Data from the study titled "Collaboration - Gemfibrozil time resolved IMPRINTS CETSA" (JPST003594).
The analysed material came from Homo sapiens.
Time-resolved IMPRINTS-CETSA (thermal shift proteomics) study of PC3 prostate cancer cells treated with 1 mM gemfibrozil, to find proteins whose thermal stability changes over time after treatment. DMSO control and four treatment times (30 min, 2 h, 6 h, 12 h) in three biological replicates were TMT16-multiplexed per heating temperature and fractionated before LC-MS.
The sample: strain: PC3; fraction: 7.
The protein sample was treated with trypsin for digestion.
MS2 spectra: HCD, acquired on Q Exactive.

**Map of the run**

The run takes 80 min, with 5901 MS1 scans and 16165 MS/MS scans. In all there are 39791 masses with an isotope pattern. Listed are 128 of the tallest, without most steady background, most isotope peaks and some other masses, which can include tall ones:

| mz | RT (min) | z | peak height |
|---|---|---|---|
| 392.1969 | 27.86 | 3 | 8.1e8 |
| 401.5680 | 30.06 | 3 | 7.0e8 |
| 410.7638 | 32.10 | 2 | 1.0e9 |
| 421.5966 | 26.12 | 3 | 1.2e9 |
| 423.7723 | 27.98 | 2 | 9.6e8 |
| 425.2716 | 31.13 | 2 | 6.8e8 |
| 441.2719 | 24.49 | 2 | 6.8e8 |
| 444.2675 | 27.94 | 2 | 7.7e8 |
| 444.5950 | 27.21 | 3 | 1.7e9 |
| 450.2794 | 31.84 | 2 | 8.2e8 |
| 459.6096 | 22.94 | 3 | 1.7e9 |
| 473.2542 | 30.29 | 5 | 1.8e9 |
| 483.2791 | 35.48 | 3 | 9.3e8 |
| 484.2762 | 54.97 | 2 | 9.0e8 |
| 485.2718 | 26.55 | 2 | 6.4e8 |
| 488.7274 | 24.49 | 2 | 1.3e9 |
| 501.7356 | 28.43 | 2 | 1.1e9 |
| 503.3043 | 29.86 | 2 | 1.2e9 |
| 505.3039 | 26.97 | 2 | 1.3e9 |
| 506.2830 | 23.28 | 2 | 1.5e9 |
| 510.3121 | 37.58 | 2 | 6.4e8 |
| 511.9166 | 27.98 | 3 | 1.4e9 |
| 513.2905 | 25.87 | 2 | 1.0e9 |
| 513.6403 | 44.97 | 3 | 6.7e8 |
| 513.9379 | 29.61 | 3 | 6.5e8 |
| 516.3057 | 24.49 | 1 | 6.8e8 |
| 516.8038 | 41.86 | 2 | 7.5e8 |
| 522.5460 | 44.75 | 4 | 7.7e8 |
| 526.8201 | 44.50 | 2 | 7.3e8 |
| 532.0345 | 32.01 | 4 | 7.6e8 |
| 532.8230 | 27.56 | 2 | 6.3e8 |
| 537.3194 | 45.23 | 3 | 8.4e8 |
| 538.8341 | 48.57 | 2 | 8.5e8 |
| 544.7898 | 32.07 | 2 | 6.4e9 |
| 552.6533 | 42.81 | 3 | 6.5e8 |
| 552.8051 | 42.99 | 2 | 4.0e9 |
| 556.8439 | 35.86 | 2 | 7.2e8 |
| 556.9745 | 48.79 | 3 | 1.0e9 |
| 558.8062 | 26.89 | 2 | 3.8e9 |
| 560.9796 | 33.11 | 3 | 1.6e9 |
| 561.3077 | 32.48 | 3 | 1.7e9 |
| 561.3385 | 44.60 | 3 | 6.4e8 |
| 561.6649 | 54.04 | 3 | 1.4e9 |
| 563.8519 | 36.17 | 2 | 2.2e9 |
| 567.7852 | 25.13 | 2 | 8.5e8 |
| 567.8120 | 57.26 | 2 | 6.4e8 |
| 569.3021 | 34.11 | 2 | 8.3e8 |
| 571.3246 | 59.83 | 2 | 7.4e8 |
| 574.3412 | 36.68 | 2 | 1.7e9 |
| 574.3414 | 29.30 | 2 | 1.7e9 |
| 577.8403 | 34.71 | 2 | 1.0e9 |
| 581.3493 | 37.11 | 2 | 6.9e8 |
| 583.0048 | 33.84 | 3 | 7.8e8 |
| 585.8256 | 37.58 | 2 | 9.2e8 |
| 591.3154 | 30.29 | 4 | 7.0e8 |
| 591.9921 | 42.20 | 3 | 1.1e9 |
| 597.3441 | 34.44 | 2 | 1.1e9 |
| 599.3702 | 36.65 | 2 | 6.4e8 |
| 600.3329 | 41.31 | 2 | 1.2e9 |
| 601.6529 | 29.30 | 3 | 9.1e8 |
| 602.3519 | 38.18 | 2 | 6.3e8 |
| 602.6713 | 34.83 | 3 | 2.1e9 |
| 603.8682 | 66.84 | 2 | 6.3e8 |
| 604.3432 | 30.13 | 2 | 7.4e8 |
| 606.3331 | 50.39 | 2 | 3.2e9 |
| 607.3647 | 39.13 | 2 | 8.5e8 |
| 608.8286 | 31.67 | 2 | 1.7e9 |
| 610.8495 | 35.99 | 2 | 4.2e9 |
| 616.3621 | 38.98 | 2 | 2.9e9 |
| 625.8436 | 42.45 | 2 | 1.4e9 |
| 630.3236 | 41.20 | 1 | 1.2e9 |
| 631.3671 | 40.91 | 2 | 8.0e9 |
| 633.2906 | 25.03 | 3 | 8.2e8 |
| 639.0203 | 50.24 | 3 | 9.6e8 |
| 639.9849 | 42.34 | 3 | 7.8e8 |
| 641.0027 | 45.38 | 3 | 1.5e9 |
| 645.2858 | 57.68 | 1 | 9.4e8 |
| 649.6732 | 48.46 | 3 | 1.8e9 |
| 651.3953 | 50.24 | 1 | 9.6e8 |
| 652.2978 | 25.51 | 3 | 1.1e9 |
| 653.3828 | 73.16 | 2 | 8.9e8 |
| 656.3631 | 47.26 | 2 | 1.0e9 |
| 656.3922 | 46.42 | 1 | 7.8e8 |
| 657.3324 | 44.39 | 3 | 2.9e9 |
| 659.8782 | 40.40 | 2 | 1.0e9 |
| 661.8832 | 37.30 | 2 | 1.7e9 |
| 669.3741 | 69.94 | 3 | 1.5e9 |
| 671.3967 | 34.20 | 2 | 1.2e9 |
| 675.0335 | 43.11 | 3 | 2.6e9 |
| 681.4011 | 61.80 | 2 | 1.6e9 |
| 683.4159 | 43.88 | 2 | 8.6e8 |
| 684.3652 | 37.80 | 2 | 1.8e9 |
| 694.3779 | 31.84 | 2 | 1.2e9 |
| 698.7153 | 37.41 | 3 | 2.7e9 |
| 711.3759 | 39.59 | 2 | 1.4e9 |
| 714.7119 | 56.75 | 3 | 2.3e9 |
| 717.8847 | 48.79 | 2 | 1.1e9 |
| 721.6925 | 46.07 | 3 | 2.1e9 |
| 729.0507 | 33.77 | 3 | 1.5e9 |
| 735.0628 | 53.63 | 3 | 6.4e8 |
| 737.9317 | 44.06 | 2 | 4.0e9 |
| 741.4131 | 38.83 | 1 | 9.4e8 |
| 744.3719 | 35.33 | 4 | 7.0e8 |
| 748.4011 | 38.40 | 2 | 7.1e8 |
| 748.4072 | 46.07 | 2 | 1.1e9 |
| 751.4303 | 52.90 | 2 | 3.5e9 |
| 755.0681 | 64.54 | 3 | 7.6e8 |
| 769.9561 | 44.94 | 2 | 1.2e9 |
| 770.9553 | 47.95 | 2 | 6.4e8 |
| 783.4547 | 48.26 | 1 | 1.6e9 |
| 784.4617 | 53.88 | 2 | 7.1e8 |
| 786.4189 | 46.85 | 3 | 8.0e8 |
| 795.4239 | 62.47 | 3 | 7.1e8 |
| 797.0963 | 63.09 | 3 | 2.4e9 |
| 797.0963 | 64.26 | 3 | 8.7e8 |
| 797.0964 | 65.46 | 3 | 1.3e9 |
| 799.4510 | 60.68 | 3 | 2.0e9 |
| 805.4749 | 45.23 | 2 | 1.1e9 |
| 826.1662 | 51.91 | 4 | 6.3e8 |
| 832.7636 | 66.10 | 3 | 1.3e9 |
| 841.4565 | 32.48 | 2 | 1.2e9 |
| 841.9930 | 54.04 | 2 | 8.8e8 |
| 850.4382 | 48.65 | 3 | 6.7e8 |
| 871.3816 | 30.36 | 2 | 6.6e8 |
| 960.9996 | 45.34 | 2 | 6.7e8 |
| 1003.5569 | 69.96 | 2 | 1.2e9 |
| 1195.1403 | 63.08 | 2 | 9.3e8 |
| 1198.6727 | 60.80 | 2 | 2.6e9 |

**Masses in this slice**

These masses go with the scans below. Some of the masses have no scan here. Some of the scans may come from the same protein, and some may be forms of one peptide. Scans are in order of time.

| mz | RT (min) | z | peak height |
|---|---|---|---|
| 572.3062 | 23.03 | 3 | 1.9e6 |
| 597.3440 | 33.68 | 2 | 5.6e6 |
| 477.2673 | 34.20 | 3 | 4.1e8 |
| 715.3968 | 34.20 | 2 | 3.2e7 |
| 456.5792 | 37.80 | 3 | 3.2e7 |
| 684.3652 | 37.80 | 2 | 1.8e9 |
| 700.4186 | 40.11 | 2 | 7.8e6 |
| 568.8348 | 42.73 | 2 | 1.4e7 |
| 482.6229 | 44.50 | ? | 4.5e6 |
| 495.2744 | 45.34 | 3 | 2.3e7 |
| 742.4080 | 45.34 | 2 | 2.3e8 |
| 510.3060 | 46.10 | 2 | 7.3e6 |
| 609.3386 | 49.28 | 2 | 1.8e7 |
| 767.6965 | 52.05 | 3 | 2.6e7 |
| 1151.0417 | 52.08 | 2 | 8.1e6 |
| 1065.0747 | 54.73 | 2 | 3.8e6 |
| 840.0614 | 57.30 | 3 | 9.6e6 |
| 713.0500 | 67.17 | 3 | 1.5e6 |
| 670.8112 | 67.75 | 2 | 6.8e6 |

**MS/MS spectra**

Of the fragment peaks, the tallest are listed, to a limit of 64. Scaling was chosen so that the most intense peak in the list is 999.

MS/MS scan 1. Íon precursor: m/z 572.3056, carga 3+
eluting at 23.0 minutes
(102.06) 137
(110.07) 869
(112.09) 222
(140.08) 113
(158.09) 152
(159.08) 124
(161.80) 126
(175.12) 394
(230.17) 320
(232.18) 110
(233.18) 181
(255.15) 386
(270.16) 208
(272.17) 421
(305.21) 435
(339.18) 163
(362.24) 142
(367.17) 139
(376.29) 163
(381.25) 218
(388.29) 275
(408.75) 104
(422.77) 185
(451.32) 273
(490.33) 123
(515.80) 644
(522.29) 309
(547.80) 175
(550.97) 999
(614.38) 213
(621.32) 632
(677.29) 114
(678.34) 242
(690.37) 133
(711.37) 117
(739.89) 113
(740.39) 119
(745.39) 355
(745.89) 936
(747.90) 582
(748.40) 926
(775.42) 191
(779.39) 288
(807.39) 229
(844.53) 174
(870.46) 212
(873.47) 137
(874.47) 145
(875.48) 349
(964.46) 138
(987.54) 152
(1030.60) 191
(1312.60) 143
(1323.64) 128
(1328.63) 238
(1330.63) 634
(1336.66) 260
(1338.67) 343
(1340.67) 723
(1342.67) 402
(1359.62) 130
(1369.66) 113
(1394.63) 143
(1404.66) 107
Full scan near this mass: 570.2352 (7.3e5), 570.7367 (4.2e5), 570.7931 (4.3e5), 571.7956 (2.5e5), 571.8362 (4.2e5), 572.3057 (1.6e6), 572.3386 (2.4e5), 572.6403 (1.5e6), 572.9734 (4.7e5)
Candidate sequences:
1) (tmtpro)-GSGDGEM(ox)GK(tmtpro)PR (prob. 0.99)
Protein: GDP-mannose 4,6 dehydratase (GMDS, O60547)
Explained peaks: immonium E (102.06) | immonium R-NH3 (112.09) | y1-NH3 (158.09) | y1 (175.12) | y2-NH3 (255.15) | y2 (272.17) | intact tag (305.21) | b1 (362.24) | y4++ (381.25) | y7-CH4SO++ (515.80) | y7++ (547.80) | precursor-CH4SO+++ (550.97) | b4 (621.32) | b5 (678.34) | a6 (779.39) | b6 (807.39) | y5-CH4SO (844.53) | y7-CH4SO (1030.60)

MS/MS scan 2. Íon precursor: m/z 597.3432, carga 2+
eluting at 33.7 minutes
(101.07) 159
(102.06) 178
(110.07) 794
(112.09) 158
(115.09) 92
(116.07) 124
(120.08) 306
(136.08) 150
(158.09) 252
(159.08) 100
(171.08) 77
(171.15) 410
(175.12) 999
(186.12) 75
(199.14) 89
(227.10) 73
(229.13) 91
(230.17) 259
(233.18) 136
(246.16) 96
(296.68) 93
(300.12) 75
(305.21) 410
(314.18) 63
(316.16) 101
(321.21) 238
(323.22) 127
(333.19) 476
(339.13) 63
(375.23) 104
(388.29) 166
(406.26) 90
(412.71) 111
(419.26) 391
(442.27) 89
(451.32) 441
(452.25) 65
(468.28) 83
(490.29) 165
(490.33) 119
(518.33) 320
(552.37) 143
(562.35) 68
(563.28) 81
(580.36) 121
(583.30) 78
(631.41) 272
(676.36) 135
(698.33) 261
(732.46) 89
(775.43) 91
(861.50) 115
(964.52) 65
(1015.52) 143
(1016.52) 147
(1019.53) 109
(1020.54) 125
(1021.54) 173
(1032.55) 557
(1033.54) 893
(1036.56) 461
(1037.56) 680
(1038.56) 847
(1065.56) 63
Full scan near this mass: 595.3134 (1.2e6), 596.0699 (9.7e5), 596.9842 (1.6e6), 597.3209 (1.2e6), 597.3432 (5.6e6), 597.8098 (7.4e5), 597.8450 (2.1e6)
Candidate sequences:
1) (tmtpro)-NVLTESAR (prob. 0.99)
Protein: Glutamine amidotransferase-like class 1 domain-containing protein 3, mitochondrial (GATD3, P0DPI2)
Explained peaks: immonium E (102.06) | immonium R-NH3 (112.09) | y1-NH3 (158.09) | y1 (175.12) | y2-NH3 (229.13) | y2 (246.16) | intact tag (305.21) | y3-NH3 (316.16) | y3 (333.19) | b1 (419.26) | a2 (490.33) | b2 (518.33) | y5 (563.28) | b3 (631.41) | y6 (676.36) | b4 (732.46) | y7 (775.43) | b5 (861.50)

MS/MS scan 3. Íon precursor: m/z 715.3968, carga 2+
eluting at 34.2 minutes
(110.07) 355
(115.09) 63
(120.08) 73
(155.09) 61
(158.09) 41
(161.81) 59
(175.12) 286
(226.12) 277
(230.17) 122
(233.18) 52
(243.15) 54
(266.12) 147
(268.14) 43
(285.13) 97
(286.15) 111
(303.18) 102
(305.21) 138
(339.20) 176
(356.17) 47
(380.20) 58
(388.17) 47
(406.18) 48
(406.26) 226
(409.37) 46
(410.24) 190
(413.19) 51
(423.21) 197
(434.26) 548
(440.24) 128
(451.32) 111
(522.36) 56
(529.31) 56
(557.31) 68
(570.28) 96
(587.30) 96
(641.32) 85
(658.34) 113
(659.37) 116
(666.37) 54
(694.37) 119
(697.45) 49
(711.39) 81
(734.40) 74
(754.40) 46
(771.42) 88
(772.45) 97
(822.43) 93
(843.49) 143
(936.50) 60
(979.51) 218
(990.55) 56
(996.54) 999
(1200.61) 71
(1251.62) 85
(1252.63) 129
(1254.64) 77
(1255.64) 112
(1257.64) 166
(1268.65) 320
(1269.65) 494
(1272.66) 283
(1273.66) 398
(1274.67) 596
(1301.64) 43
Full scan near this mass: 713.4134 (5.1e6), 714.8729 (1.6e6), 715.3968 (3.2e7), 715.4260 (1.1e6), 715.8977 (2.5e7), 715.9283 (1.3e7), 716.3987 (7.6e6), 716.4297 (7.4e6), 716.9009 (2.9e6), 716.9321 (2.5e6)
Candidate sequences:
1) (tmtpro)-EPQLAFHQR (prob. 0.99)
Protein: 26S proteasome non-ATPase regulatory subunit 3 (PSMD3, O43242)
Explained peaks: immonium H (110.07) | immonium F (120.08) | y1-NH3 (158.09) | y1 (175.12) | internal-PQ (226.12) | internal-HQ (266.12) | internal-FH (285.13) | y2-NH3 (286.15) | y2 (303.18) | intact tag (305.21) | internal-PQL (339.20) | internal-AFH (356.17) | a1 (406.26) | internal-PQLA (410.24) | internal-FHQ (413.19) | y3-NH3 (423.21) | b1 (434.26) | y3 (440.24) | internal-PQLAF (557.31) | y4-NH3 (570.28) | y4 (587.30) | y5-NH3 (641.32) | y5 (658.34) | b3 (659.37) | internal-PQLAFH (694.37) | y6-NH3 (754.40) | y6 (771.42) | b4 (772.45) | b5 (843.49) | y8-NH3 (979.51) | b6 (990.55) | y8 (996.54)

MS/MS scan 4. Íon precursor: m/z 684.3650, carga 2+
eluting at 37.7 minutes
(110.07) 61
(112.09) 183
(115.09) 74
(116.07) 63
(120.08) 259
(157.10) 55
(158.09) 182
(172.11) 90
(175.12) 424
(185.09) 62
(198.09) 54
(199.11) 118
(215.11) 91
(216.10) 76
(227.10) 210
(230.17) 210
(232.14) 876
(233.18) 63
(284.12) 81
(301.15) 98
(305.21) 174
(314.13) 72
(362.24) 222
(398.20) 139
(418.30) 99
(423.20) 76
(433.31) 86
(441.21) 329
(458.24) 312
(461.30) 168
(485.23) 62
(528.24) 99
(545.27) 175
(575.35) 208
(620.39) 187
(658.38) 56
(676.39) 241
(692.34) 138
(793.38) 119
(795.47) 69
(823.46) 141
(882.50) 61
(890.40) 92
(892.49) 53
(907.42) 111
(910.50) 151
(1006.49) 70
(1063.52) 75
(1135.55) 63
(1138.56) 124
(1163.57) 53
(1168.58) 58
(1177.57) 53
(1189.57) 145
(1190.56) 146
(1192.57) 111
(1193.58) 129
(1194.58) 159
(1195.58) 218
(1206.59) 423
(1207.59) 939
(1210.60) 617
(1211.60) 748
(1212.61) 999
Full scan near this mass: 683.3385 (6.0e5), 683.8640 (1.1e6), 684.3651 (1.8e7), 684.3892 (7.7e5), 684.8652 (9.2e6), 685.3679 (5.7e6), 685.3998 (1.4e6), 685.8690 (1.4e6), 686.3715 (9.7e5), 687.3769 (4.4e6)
Candidate sequences:
1) (tmtpro)-GVNTFSPEGR (prob. 0.99)
Protein: Proteasome subunit alpha type-5 (PSMA5, P28066)
Explained peaks: immonium R-NH3 (112.09) | immonium F (120.08) | y1-NH3 (158.09) | y1 (175.12) | y2-NH3 (215.11) | y2 (232.14) | internal-PEG (284.12) | intact tag (305.21) | internal-SPE (314.13) | b1 (362.24) | a2 (433.31) | y4-NH3 (441.21) | y4 (458.24) | b2 (461.30) | y5-NH3 (528.24) | y5 (545.27) | b3 (575.35) | b4-H2O (658.38) | b4 (676.39) | y6 (692.34) | y7 (793.38) | a5 (795.47) | b5 (823.46) | a6 (882.50) | y8-NH3 (890.40) | b6-H2O (892.49) | y8 (907.42) | b6 (910.50) | y9 (1006.49)

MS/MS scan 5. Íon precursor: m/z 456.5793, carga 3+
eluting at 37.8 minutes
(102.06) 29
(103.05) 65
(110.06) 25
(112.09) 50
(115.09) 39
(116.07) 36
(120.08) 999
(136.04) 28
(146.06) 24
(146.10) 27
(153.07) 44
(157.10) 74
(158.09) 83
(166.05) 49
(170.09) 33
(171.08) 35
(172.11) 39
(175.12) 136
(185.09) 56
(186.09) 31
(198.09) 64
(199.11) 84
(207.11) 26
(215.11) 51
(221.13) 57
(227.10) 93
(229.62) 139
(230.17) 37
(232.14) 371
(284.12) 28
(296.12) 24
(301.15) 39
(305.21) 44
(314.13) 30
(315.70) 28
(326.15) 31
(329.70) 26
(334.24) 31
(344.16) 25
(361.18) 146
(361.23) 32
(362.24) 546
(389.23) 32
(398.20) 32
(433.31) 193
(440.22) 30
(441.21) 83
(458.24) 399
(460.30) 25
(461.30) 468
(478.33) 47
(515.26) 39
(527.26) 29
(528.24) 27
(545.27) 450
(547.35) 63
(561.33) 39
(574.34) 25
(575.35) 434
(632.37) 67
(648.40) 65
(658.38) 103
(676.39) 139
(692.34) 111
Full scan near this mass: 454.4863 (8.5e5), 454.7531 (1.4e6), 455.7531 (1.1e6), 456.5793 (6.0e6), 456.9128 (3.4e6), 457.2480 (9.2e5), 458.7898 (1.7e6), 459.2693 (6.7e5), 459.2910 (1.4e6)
Same neutral mass as scan 4, in a different charge state and at about the same time. Recurring here: scan 4's b2, b3, b4, y1, y2, y4, y5 and y6.
Candidate sequences:
1) (tmtpro)-GVNTFSPEGR (prob. 0.99)
Protein: Proteasome subunit alpha type-5 (PSMA5, P28066)
Explained peaks: immonium E (102.06) | immonium R-NH3 (112.09) | immonium F (120.08) | internal-SP-CO (157.10) | y1-NH3 (158.09) | y1 (175.12) | internal-SP (185.09) | internal-PE-CO (199.11) | y2-NH3 (215.11) | internal-PE (227.10) | y4++ (229.62) | y2 (232.14) | internal-PEG (284.12) | internal-SPE-H2O (296.12) | intact tag (305.21) | internal-SPE (314.13) | a1 (334.24) | y3-NH3 (344.16) | y3 (361.18) | b1 (362.24) | a2 (433.31) | y4-H2O (440.22) | y4-NH3 (441.21) | y4 (458.24) | b2 (461.30) | y5-H2O (527.26) | y5-NH3 (528.24) | y5 (545.27) | a3 (547.35) | b3 (575.35) | a4 (648.40) | b4-H2O (658.38) | b4 (676.39) | y6 (692.34)

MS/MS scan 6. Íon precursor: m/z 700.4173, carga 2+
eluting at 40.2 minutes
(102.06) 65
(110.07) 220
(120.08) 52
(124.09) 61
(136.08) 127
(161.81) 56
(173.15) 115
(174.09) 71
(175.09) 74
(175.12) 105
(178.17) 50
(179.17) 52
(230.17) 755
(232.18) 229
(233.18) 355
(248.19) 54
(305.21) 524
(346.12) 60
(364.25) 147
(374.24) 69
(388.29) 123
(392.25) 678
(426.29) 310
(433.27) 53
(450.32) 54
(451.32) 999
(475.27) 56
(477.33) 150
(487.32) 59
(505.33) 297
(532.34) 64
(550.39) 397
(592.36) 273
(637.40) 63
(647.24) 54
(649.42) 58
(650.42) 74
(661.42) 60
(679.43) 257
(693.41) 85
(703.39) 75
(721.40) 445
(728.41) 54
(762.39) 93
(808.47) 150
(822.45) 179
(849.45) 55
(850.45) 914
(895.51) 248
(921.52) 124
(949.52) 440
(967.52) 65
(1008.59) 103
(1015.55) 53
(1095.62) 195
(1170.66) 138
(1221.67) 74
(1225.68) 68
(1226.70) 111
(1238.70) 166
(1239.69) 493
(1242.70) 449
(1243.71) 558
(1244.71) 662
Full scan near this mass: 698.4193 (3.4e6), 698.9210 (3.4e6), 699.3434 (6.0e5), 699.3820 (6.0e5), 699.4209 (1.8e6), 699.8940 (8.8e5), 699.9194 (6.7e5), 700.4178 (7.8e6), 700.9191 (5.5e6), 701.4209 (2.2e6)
Candidate sequences:
1) (tmtpro)-SLSEEVK(tmtpro) (prob. 0.99)
Protein: Methylmalonyl-CoA epimerase, mitochondrial (MCEE, Q96PE7)
Explained peaks: immonium E (102.06) | intact tag (305.21) | internal-SEE (346.12) | a1 (364.25) | b1 (392.25) | y1 (451.32) | a2 (477.33) | b2-H2O (487.32) | b2 (505.33) | y2 (550.39) | b3 (592.36) | y3-H2O (661.42) | y3 (679.43) | a4 (693.41) | b4-H2O (703.39) | b4 (721.40) | y4 (808.47) | a5 (822.45) | b5 (850.45) | y5 (895.51) | a6 (921.52) | b6 (949.52) | y6 (1008.59)

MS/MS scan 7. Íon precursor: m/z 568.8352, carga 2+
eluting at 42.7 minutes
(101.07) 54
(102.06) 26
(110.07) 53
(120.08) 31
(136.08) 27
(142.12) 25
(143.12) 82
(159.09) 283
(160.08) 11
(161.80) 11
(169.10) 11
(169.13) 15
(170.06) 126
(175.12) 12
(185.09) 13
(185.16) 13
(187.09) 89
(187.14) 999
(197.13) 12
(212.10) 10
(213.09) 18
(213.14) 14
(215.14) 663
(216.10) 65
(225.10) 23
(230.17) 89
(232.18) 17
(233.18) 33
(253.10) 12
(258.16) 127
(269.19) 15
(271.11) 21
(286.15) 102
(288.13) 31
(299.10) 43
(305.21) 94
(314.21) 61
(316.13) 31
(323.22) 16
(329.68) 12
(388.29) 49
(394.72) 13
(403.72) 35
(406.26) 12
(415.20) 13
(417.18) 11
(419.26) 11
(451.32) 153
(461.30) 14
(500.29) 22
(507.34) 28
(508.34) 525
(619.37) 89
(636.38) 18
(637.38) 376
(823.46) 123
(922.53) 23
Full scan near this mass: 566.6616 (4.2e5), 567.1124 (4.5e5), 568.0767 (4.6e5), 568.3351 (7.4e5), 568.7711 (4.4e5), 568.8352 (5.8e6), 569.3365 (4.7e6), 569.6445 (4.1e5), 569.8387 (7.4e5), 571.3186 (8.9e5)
Candidate sequences:
1) TIVWEGK(tmtpro) (prob. 0.98)
Protein: GDP-mannose 4,6 dehydratase (GMDS, O60547)
Explained peaks: immonium E (102.06) | immonium W (159.09) | a2 (187.14) | b2-H2O (197.13) | b2 (215.14) | internal-VW-CO (258.16) | internal-VW (286.15) | internal-WE-CO (288.13) | intact tag (305.21) | b3 (314.21) | internal-WE (316.13) | y4-NH3++ (403.72) | internal-VWE (415.20) | y1 (451.32) | b4 (500.29) | y2 (508.34) | y3-H2O (619.37) | y3 (637.38) | y4 (823.46) | y5 (922.53)

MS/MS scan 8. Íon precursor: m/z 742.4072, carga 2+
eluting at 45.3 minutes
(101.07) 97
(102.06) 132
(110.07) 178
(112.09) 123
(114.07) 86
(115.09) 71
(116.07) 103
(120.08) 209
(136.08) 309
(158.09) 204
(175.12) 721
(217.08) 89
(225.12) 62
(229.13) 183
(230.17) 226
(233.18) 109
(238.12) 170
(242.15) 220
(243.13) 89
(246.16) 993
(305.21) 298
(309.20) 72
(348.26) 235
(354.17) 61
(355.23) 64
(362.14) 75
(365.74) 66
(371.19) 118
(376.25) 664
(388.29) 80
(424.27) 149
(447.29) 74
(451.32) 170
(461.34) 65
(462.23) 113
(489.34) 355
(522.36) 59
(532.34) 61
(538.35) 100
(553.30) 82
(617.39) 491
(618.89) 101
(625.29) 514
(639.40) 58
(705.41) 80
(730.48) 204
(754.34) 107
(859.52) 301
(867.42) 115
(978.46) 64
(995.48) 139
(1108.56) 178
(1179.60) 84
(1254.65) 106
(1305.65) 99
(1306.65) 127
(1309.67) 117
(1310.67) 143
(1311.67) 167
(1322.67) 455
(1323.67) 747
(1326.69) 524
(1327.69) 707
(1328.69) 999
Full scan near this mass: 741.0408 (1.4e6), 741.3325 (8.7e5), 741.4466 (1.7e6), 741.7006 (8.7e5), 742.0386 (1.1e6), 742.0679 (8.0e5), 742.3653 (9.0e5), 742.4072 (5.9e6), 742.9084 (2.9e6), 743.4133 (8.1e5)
Candidate sequences:
1) (tmtpro)-AIQLEYSEAR (prob. 0.99)
Protein: 26S proteasome non-ATPase regulatory subunit 3 (PSMD3, O43242)
Explained peaks: immonium Q (101.07) | immonium E (102.06) | immonium R-NH3 (112.09) | immonium Y (136.08) | y1-NH3 (158.09) | y1 (175.12) | internal-SE (217.08) | internal-LE-H2O (225.12) | y2-NH3 (229.13) | internal-IQ (242.15) | internal-LE (243.13) | y2 (246.16) | intact tag (305.21) | a1 (348.26) | internal-IQL (355.23) | internal-QLE (371.19) | b1 (376.25) | a2 (461.34) | y4 (462.23) | b2 (489.34) | b3 (617.39) | y5 (625.29) | b4 (730.48) | y6 (754.34) | b5 (859.52) | y7 (867.42) | y8-NH3 (978.46) | y8 (995.48) | y9 (1108.56)

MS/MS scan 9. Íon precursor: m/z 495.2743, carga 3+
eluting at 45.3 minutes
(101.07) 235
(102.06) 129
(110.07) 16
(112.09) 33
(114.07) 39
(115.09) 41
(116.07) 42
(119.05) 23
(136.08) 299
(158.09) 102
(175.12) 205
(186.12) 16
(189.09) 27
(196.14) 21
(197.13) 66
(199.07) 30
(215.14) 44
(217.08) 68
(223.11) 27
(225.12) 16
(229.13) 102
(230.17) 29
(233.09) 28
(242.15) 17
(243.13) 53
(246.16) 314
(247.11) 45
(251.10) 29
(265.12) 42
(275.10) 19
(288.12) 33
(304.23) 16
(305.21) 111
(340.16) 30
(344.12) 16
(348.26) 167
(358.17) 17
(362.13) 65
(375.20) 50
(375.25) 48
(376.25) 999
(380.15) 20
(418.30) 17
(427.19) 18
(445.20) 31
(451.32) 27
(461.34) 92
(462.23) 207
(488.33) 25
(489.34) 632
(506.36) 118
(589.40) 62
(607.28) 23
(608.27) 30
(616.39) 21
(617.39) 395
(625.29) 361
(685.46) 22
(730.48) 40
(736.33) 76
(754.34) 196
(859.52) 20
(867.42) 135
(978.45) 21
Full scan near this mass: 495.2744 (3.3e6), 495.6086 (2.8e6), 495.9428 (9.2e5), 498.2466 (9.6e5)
Same neutral mass as scan 8, at another charge and at about the same time. Shared peaks include scan 8's b4, b5, y1, y2, y4, y5, y6 and y7.
Candidate sequences:
1) (tmtpro)-AIQLEYSEAR (prob. 0.99)
Protein: 26S proteasome non-ATPase regulatory subunit 3 (PSMD3, O43242)
Explained peaks: immonium Q (101.07) | immonium E (102.06) | immonium R-NH3 (112.09) | immonium Y (136.08) | y1-NH3 (158.09) | y1 (175.12) | internal-SE-CO (189.09) | internal-SE-H2O (199.07) | internal-LE-CO (215.14) | internal-SE (217.08) | y4-NH3++ (223.11) | internal-LE-H2O (225.12) | y2-NH3 (229.13) | internal-YS-H2O (233.09) | internal-IQ (242.15) | internal-LE (243.13) | y2 (246.16) | internal-YS (251.10) | internal-SEA (288.12) | intact tag (305.21) | a1 (348.26) | y3-NH3 (358.17) | internal-EYS-H2O (362.13) | y3 (375.20) | b1 (376.25) | internal-EYS (380.15) | y4-NH3 (445.20) | a2 (461.34) | y4 (462.23) | b2 (489.34) | a3 (589.40) | y5-H2O (607.28) | y5-NH3 (608.27) | b3 (617.39) | y5 (625.29) | b4 (730.48) | y6-H2O (736.33) | y6 (754.34) | b5 (859.52) | y7 (867.42) | y8-NH3 (978.45)

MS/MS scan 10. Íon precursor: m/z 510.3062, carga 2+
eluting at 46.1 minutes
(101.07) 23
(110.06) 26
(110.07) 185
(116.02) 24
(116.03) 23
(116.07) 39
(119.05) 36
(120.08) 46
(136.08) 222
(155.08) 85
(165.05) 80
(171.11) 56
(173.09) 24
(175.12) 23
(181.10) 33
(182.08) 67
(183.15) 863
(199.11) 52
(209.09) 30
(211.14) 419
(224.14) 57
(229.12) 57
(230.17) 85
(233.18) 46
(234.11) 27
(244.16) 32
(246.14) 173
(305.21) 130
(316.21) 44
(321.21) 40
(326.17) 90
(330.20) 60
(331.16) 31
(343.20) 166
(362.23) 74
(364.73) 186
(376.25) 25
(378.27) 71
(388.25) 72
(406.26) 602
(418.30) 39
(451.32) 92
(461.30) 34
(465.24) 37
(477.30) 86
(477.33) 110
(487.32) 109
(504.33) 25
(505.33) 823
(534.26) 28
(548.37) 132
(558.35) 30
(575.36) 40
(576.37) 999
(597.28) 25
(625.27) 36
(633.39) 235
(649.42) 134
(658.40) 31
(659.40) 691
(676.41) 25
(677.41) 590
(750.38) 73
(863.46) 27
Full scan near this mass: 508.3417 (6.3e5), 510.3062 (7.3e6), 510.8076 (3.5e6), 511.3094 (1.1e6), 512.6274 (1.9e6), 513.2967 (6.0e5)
Candidate sequences:
1) (tmtpro)-TVATPLN (prob. 0.95)
Protein: Eukaryotic translation initiation factor 4H (EIF4H, Q15056)
Explained peaks: y1-NH3 (116.03) | internal-AT-H2O (155.08) | internal-VA (171.11) | internal-AT (173.09) | internal-TP-H2O (181.10) | internal-PL-CO (183.15) | internal-TP (199.11) | internal-PL (211.14) | y2-NH3 (229.12) | y2 (246.14) | intact tag (305.21) | y3-NH3 (326.17) | y3 (343.20) | a1 (378.27) | b1 (406.26) | a2 (477.33) | b2-H2O (487.32) | b2 (505.33) | a3 (548.37) | b3-H2O (558.35) | b3 (576.37) | a4 (649.42) | b4-H2O (659.40) | b4 (677.41)

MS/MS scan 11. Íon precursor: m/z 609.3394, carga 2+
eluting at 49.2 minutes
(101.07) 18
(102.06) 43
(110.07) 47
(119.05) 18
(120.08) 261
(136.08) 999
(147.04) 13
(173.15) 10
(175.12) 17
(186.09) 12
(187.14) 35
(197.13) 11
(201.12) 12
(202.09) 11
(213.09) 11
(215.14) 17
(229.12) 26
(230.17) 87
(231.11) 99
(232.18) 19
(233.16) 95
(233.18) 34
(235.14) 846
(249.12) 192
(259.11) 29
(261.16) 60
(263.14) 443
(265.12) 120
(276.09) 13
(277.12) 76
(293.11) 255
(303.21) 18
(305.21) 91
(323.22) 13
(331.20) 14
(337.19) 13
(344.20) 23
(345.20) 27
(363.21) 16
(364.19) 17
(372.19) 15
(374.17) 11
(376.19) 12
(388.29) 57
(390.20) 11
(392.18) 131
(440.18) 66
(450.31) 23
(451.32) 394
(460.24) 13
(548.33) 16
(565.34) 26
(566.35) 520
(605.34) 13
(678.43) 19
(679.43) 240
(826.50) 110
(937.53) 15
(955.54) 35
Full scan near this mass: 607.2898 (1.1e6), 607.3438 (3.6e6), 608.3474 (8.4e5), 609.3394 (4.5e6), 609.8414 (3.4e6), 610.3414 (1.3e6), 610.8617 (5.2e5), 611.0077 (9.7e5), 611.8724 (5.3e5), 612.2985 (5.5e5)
Candidate sequences:
1) VYEFLDK(tmtpro) (prob. 0.98)
Protein: 26S proteasome non-ATPase regulatory subunit 3 (PSMD3, O43242)
Explained peaks: immonium E (102.06) | immonium F (120.08) | immonium Y (136.08) | internal-LD-CO (201.12) | internal-LD (229.12) | internal-FL-CO (233.16) | a2 (235.14) | internal-EF-CO (249.12) | internal-EF-H2O (259.11) | internal-FL (261.16) | b2 (263.14) | internal-YE-CO (265.12) | internal-EF (277.12) | internal-YE (293.11) | intact tag (305.21) | a3 (364.19) | internal-EFL-H2O (372.19) | b3-H2O (374.17) | internal-FLD (376.19) | internal-EFL (390.20) | b3 (392.18) | internal-YEF (440.18) | y1 (451.32) | y2-H2O (548.33) | y2 (566.35) | y3 (679.43) | y4 (826.50) | y5-H2O (937.53) | y5 (955.54)

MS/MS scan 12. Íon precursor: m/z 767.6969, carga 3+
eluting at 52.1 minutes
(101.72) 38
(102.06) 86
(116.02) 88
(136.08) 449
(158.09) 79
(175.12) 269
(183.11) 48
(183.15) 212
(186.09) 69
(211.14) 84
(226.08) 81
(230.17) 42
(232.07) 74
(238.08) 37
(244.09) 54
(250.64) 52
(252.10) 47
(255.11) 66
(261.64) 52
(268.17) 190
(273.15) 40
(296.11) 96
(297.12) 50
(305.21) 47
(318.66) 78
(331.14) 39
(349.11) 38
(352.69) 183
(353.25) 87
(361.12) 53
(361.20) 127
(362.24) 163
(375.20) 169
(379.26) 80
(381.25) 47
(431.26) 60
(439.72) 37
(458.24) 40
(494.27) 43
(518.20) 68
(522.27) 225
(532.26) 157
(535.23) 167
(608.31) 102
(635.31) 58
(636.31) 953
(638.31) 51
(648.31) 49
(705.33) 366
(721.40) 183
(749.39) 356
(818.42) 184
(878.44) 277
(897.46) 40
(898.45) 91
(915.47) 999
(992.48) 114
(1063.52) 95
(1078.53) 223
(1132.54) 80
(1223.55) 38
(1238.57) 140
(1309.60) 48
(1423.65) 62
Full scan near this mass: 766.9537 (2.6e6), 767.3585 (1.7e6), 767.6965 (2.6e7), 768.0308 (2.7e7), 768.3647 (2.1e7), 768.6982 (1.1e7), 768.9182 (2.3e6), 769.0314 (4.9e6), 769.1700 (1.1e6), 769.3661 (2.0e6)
Candidate sequences:
1) (tmtpro)-GC(cam)NIENAC(cam)YPLGIC(cam)AER (prob. 0.99)
Protein: Cytidine deaminase (CDA, P32320)
Explained peaks: immonium E (102.06) | immonium Y (136.08) | y1-NH3 (158.09) | y1 (175.12) | internal-PL-CO (183.15) | internal-NA (186.09) | internal-PL (211.14) | internal-EN-H2O (226.08) | internal-AC(cam) (232.07) | internal-EN (244.09) | internal-PLG (268.17) | intact tag (305.21) | internal-GIC(cam) (331.14) | internal-C(cam)AE (361.12) | b1 (362.24) | y3 (375.20) | internal-PLGI (381.25) | y8++ (458.24) | a2 (494.27) | y4-NH3 (518.20) | b2 (522.27) | y4 (535.23) | a3 (608.31) | b3 (636.31) | y5 (648.31) | y6 (705.33) | a4 (721.40) | b4 (749.39) | y7 (818.42) | b5 (878.44) | y8-H2O (897.46) | y8-NH3 (898.45) | y8 (915.47) | b6 (992.48) | b7 (1063.52) | y9 (1078.53) | b8 (1223.55) | y10 (1238.57) | y11 (1309.60) | y12 (1423.65)

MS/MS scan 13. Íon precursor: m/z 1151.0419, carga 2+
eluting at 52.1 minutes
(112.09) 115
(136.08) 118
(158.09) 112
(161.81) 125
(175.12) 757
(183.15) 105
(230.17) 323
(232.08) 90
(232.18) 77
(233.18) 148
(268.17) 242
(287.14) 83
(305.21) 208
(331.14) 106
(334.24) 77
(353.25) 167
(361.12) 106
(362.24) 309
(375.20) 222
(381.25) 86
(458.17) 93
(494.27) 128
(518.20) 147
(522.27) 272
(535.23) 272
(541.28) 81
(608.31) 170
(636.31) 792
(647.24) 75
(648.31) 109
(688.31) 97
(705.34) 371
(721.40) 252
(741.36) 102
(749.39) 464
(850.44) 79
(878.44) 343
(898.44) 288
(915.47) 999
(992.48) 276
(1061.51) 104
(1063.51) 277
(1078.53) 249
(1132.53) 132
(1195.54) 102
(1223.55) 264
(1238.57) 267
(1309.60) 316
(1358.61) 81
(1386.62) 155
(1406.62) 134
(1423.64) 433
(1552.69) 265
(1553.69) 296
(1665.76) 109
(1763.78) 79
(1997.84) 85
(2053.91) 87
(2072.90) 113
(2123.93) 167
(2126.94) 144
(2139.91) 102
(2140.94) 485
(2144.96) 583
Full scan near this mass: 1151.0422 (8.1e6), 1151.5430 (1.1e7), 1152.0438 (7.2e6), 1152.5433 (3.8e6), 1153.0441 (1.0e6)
Same neutral mass as scan 12, at another charge and at about the same time. Shared peaks include scan 12's y4, y5, y6, y8, y9, y10, y11 and y12.
Candidate sequences:
1) (tmtpro)-GC(cam)NIENAC(cam)YPLGIC(cam)AER (prob. 0.99)
Protein: Cytidine deaminase (CDA, P32320)
Explained peaks: immonium R-NH3 (112.09) | immonium Y (136.08) | y1-NH3 (158.09) | y1 (175.12) | internal-AC(cam) (232.08) | internal-PLG (268.17) | y2-NH3 (287.14) | intact tag (305.21) | internal-GIC(cam) (331.14) | a1 (334.24) | internal-C(cam)AE (361.12) | b1 (362.24) | y3 (375.20) | internal-PLGI (381.25) | a2 (494.27) | y4-NH3 (518.20) | b2 (522.27) | y4 (535.23) | internal-PLGIC(cam) (541.28) | a3 (608.31) | b3 (636.31) | y5 (648.31) | y6-NH3 (688.31) | y6 (705.34) | a4 (721.40) | b4 (749.39) | a5 (850.44) | b5 (878.44) | y8-NH3 (898.44) | y8 (915.47) | b6 (992.48) | y9-NH3 (1061.51) | b7 (1063.51) | y9 (1078.53) | a8 (1195.54) | b8 (1223.55) | y10 (1238.57) | y11 (1309.60) | a9 (1358.61) | b9 (1386.62) | y12-NH3 (1406.62) | y12 (1423.64) | y13 (1552.69) | y13 isotope (1553.69) | y14 (1665.76)

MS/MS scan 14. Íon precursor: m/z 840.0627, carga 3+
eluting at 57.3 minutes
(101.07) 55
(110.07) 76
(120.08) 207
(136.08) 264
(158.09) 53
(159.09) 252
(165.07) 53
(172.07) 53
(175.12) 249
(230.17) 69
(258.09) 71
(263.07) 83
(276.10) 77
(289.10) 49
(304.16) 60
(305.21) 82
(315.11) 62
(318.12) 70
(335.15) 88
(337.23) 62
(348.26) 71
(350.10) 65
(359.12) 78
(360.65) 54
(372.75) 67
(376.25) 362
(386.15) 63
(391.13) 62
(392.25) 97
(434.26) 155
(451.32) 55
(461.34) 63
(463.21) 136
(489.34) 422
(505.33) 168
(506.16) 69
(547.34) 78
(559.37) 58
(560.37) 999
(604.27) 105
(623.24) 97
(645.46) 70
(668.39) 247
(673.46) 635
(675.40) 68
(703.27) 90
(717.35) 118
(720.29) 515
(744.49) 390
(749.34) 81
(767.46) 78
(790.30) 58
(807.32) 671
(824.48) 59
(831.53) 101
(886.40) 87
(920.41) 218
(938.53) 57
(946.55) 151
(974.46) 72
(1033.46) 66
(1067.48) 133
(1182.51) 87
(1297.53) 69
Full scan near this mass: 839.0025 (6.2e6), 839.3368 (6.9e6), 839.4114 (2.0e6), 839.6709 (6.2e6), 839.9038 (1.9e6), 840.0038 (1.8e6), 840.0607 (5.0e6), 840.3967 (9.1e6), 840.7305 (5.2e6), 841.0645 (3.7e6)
Candidate sequences:
1) (tmtpro)-AIAIASDM(ox)QDDFISPC(cam)GAC(cam)R (prob. 0.99)
Protein: Cytidine deaminase (CDA, P32320)
Explained peaks: immonium Q (101.07) | immonium F (120.08) | y1-NH3 (158.09) | y1 (175.12) | internal-PC(cam) (258.09) | internal-DM(ox) (263.07) | internal-M(ox)Q (276.10) | internal-C(cam)GA (289.10) | intact tag (305.21) | internal-PC(cam)G (315.11) | y2-NH3 (318.12) | y2 (335.15) | a1 (348.26) | internal-SDM(ox) (350.10) | internal-QDD (359.12) | y6++ (360.65) | b1 (376.25) | internal-PC(cam)GA (386.15) | internal-DM(ox)Q (391.13) | a2 (461.34) | y4 (463.21) | b2 (489.34) | internal-DM(ox)QD (506.16) | b3 (560.37) | y5 (623.24) | a4 (645.46) | b4 (673.46) | y6-NH3 (703.27) | y6 (720.29) | b5 (744.49) | y7-NH3 (790.30) | y7 (807.32) | b6 (831.53) | y8 (920.41) | b7 (946.55) | y9 (1067.48) | y10 (1182.51) | y11 (1297.53)

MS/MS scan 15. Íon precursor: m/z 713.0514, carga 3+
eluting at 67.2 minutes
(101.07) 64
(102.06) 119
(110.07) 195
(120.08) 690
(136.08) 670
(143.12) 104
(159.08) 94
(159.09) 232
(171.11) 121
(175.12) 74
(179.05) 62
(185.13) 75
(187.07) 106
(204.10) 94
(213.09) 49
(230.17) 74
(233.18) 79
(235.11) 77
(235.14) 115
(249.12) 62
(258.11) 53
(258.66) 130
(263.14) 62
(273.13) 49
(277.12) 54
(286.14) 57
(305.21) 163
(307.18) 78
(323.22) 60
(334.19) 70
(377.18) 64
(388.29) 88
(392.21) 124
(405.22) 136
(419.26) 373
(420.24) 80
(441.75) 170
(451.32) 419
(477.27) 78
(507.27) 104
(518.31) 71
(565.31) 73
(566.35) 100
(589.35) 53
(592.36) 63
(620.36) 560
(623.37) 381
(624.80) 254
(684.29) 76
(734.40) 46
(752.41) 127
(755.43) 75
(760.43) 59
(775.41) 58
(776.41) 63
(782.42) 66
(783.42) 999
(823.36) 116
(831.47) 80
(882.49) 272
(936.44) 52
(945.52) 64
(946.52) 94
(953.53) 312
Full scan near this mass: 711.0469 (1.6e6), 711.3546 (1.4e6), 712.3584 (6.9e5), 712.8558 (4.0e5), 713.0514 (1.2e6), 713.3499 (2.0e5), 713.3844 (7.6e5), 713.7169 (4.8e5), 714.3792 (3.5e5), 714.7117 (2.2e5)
Candidate sequences:
1) (tmtpro)-DSLYVAVADFEGDK(tmtpro) (prob. 0.99)
Protein: SH3 and PX domain-containing protein 2B (SH3PXD2B, A1X283)
Explained peaks: immonium E (102.06) | immonium F (120.08) | immonium Y (136.08) | internal-VA-CO (143.12) | internal-AD-CO (159.08) | internal-VA (171.11) | internal-AD (187.07) | internal-YV-CO (235.14) | internal-FE-CO (249.12) | internal-YV (263.14) | internal-FE (277.12) | internal-VAD (286.14) | intact tag (305.21) | b1 (420.24) | y1 (451.32) | b2 (507.27) | y2 (566.35) | a3 (592.36) | b3 (620.36) | y3 (623.37) | y4-H2O (734.40) | y4 (752.41) | a4 (755.43) | b4 (783.42) | b5 (882.49) | b6 (953.53)

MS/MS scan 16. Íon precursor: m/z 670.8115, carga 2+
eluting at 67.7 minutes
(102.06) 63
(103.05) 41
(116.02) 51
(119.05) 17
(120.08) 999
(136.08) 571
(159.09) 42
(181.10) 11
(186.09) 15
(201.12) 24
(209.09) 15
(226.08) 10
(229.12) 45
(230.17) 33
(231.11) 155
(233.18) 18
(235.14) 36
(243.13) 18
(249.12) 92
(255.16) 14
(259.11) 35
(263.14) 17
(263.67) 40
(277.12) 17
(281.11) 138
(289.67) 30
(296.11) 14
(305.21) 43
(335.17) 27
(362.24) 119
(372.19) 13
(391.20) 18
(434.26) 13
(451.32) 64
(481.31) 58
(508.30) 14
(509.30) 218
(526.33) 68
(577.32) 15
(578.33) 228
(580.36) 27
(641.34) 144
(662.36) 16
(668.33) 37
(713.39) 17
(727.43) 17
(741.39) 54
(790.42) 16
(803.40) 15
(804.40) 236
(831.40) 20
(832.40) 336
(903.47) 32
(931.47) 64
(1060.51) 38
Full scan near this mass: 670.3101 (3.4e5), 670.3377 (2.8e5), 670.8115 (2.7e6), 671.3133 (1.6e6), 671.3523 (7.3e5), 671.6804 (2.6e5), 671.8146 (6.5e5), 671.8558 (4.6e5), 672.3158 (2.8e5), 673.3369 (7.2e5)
Candidate sequences:
1) (tmtpro)-GFC(cam)YVEFD (prob. 0.95)
Protein: Eukaryotic translation initiation factor 4H (EIF4H, Q15056)
Explained peaks: immonium E (102.06) | immonium F (120.08) | immonium Y (136.08) | internal-VE-CO (201.12) | internal-VE (229.12) | internal-YV-CO (235.14) | internal-EF-CO (249.12) | internal-EF-H2O (259.11) | internal-YV (263.14) | internal-EF (277.12) | y2 (281.11) | intact tag (305.21) | b1 (362.24) | a2 (481.31) | b2 (509.30) | a3 (641.34) | a4 (804.40) | b4 (832.40) | a5 (903.47) | b5 (931.47) | b6 (1060.51)

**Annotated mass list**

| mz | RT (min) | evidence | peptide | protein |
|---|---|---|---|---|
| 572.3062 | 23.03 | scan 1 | (tmtpro)-GSGDGEM(ox)GK(tmtpro)PR | GMDS |
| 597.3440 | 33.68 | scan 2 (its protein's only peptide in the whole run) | (tmtpro)-NVLTESAR | GATD3 (rests on one peptide) |
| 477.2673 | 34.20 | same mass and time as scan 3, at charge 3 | (tmtpro)-EPQLAFHQR | PSMD3 |
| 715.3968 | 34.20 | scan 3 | (tmtpro)-EPQLAFHQR | PSMD3 |
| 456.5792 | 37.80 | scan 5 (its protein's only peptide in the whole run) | (tmtpro)-GVNTFSPEGR | PSMA5 (rests on one peptide) |
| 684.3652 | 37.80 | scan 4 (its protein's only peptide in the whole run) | (tmtpro)-GVNTFSPEGR | PSMA5 (rests on one peptide) |
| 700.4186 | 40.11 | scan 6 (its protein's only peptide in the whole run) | (tmtpro)-SLSEEVK(tmtpro) | MCEE (rests on one peptide) |
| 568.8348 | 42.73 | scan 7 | TIVWEGK(tmtpro) | GMDS |
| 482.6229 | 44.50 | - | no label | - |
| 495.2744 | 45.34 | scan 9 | (tmtpro)-AIQLEYSEAR | PSMD3 |
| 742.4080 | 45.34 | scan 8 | (tmtpro)-AIQLEYSEAR | PSMD3 |
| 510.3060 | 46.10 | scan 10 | (tmtpro)-TVATPLN | EIF4H |
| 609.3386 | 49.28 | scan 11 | VYEFLDK(tmtpro) | PSMD3 |
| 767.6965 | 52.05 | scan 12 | (tmtpro)-GC(cam)NIENAC(cam)YPLGIC(cam)AER | CDA |
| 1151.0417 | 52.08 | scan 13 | (tmtpro)-GC(cam)NIENAC(cam)YPLGIC(cam)AER | CDA |
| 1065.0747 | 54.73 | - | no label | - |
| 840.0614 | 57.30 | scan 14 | (tmtpro)-AIAIASDM(ox)QDDFISPC(cam)GAC(cam)R | CDA |
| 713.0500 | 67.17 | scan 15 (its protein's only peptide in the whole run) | (tmtpro)-DSLYVAVADFEGDK(tmtpro) | SH3PXD2B (rests on one peptide) |
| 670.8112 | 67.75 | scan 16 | (tmtpro)-GFC(cam)YVEFD | EIF4H |

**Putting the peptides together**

- Scans 1 and 7: 2 peptides of GDP-mannose 4,6 dehydratase (GMDS, O60547). These scans cover residues 13-23 and 295-301 of its 372 residues.
- Scans 3, 8, 9 and 11: 3 peptides of 26S proteasome non-ATPase regulatory subunit 3 (PSMD3, O43242). These scans cover residues 217-223, 297-306 and 471-479 of its 534 residues.
- Scans 10 and 16: 2 peptides of Eukaryotic translation initiation factor 4H (EIF4H, Q15056). These scans cover residues 83-90 and 217-223 of its 248 residues.
- Scans 12, 13 and 14: 2 peptides of Cytidine deaminase (CDA, P32320). These scans cover residues 52-68 and 84-103 of its 146 residues.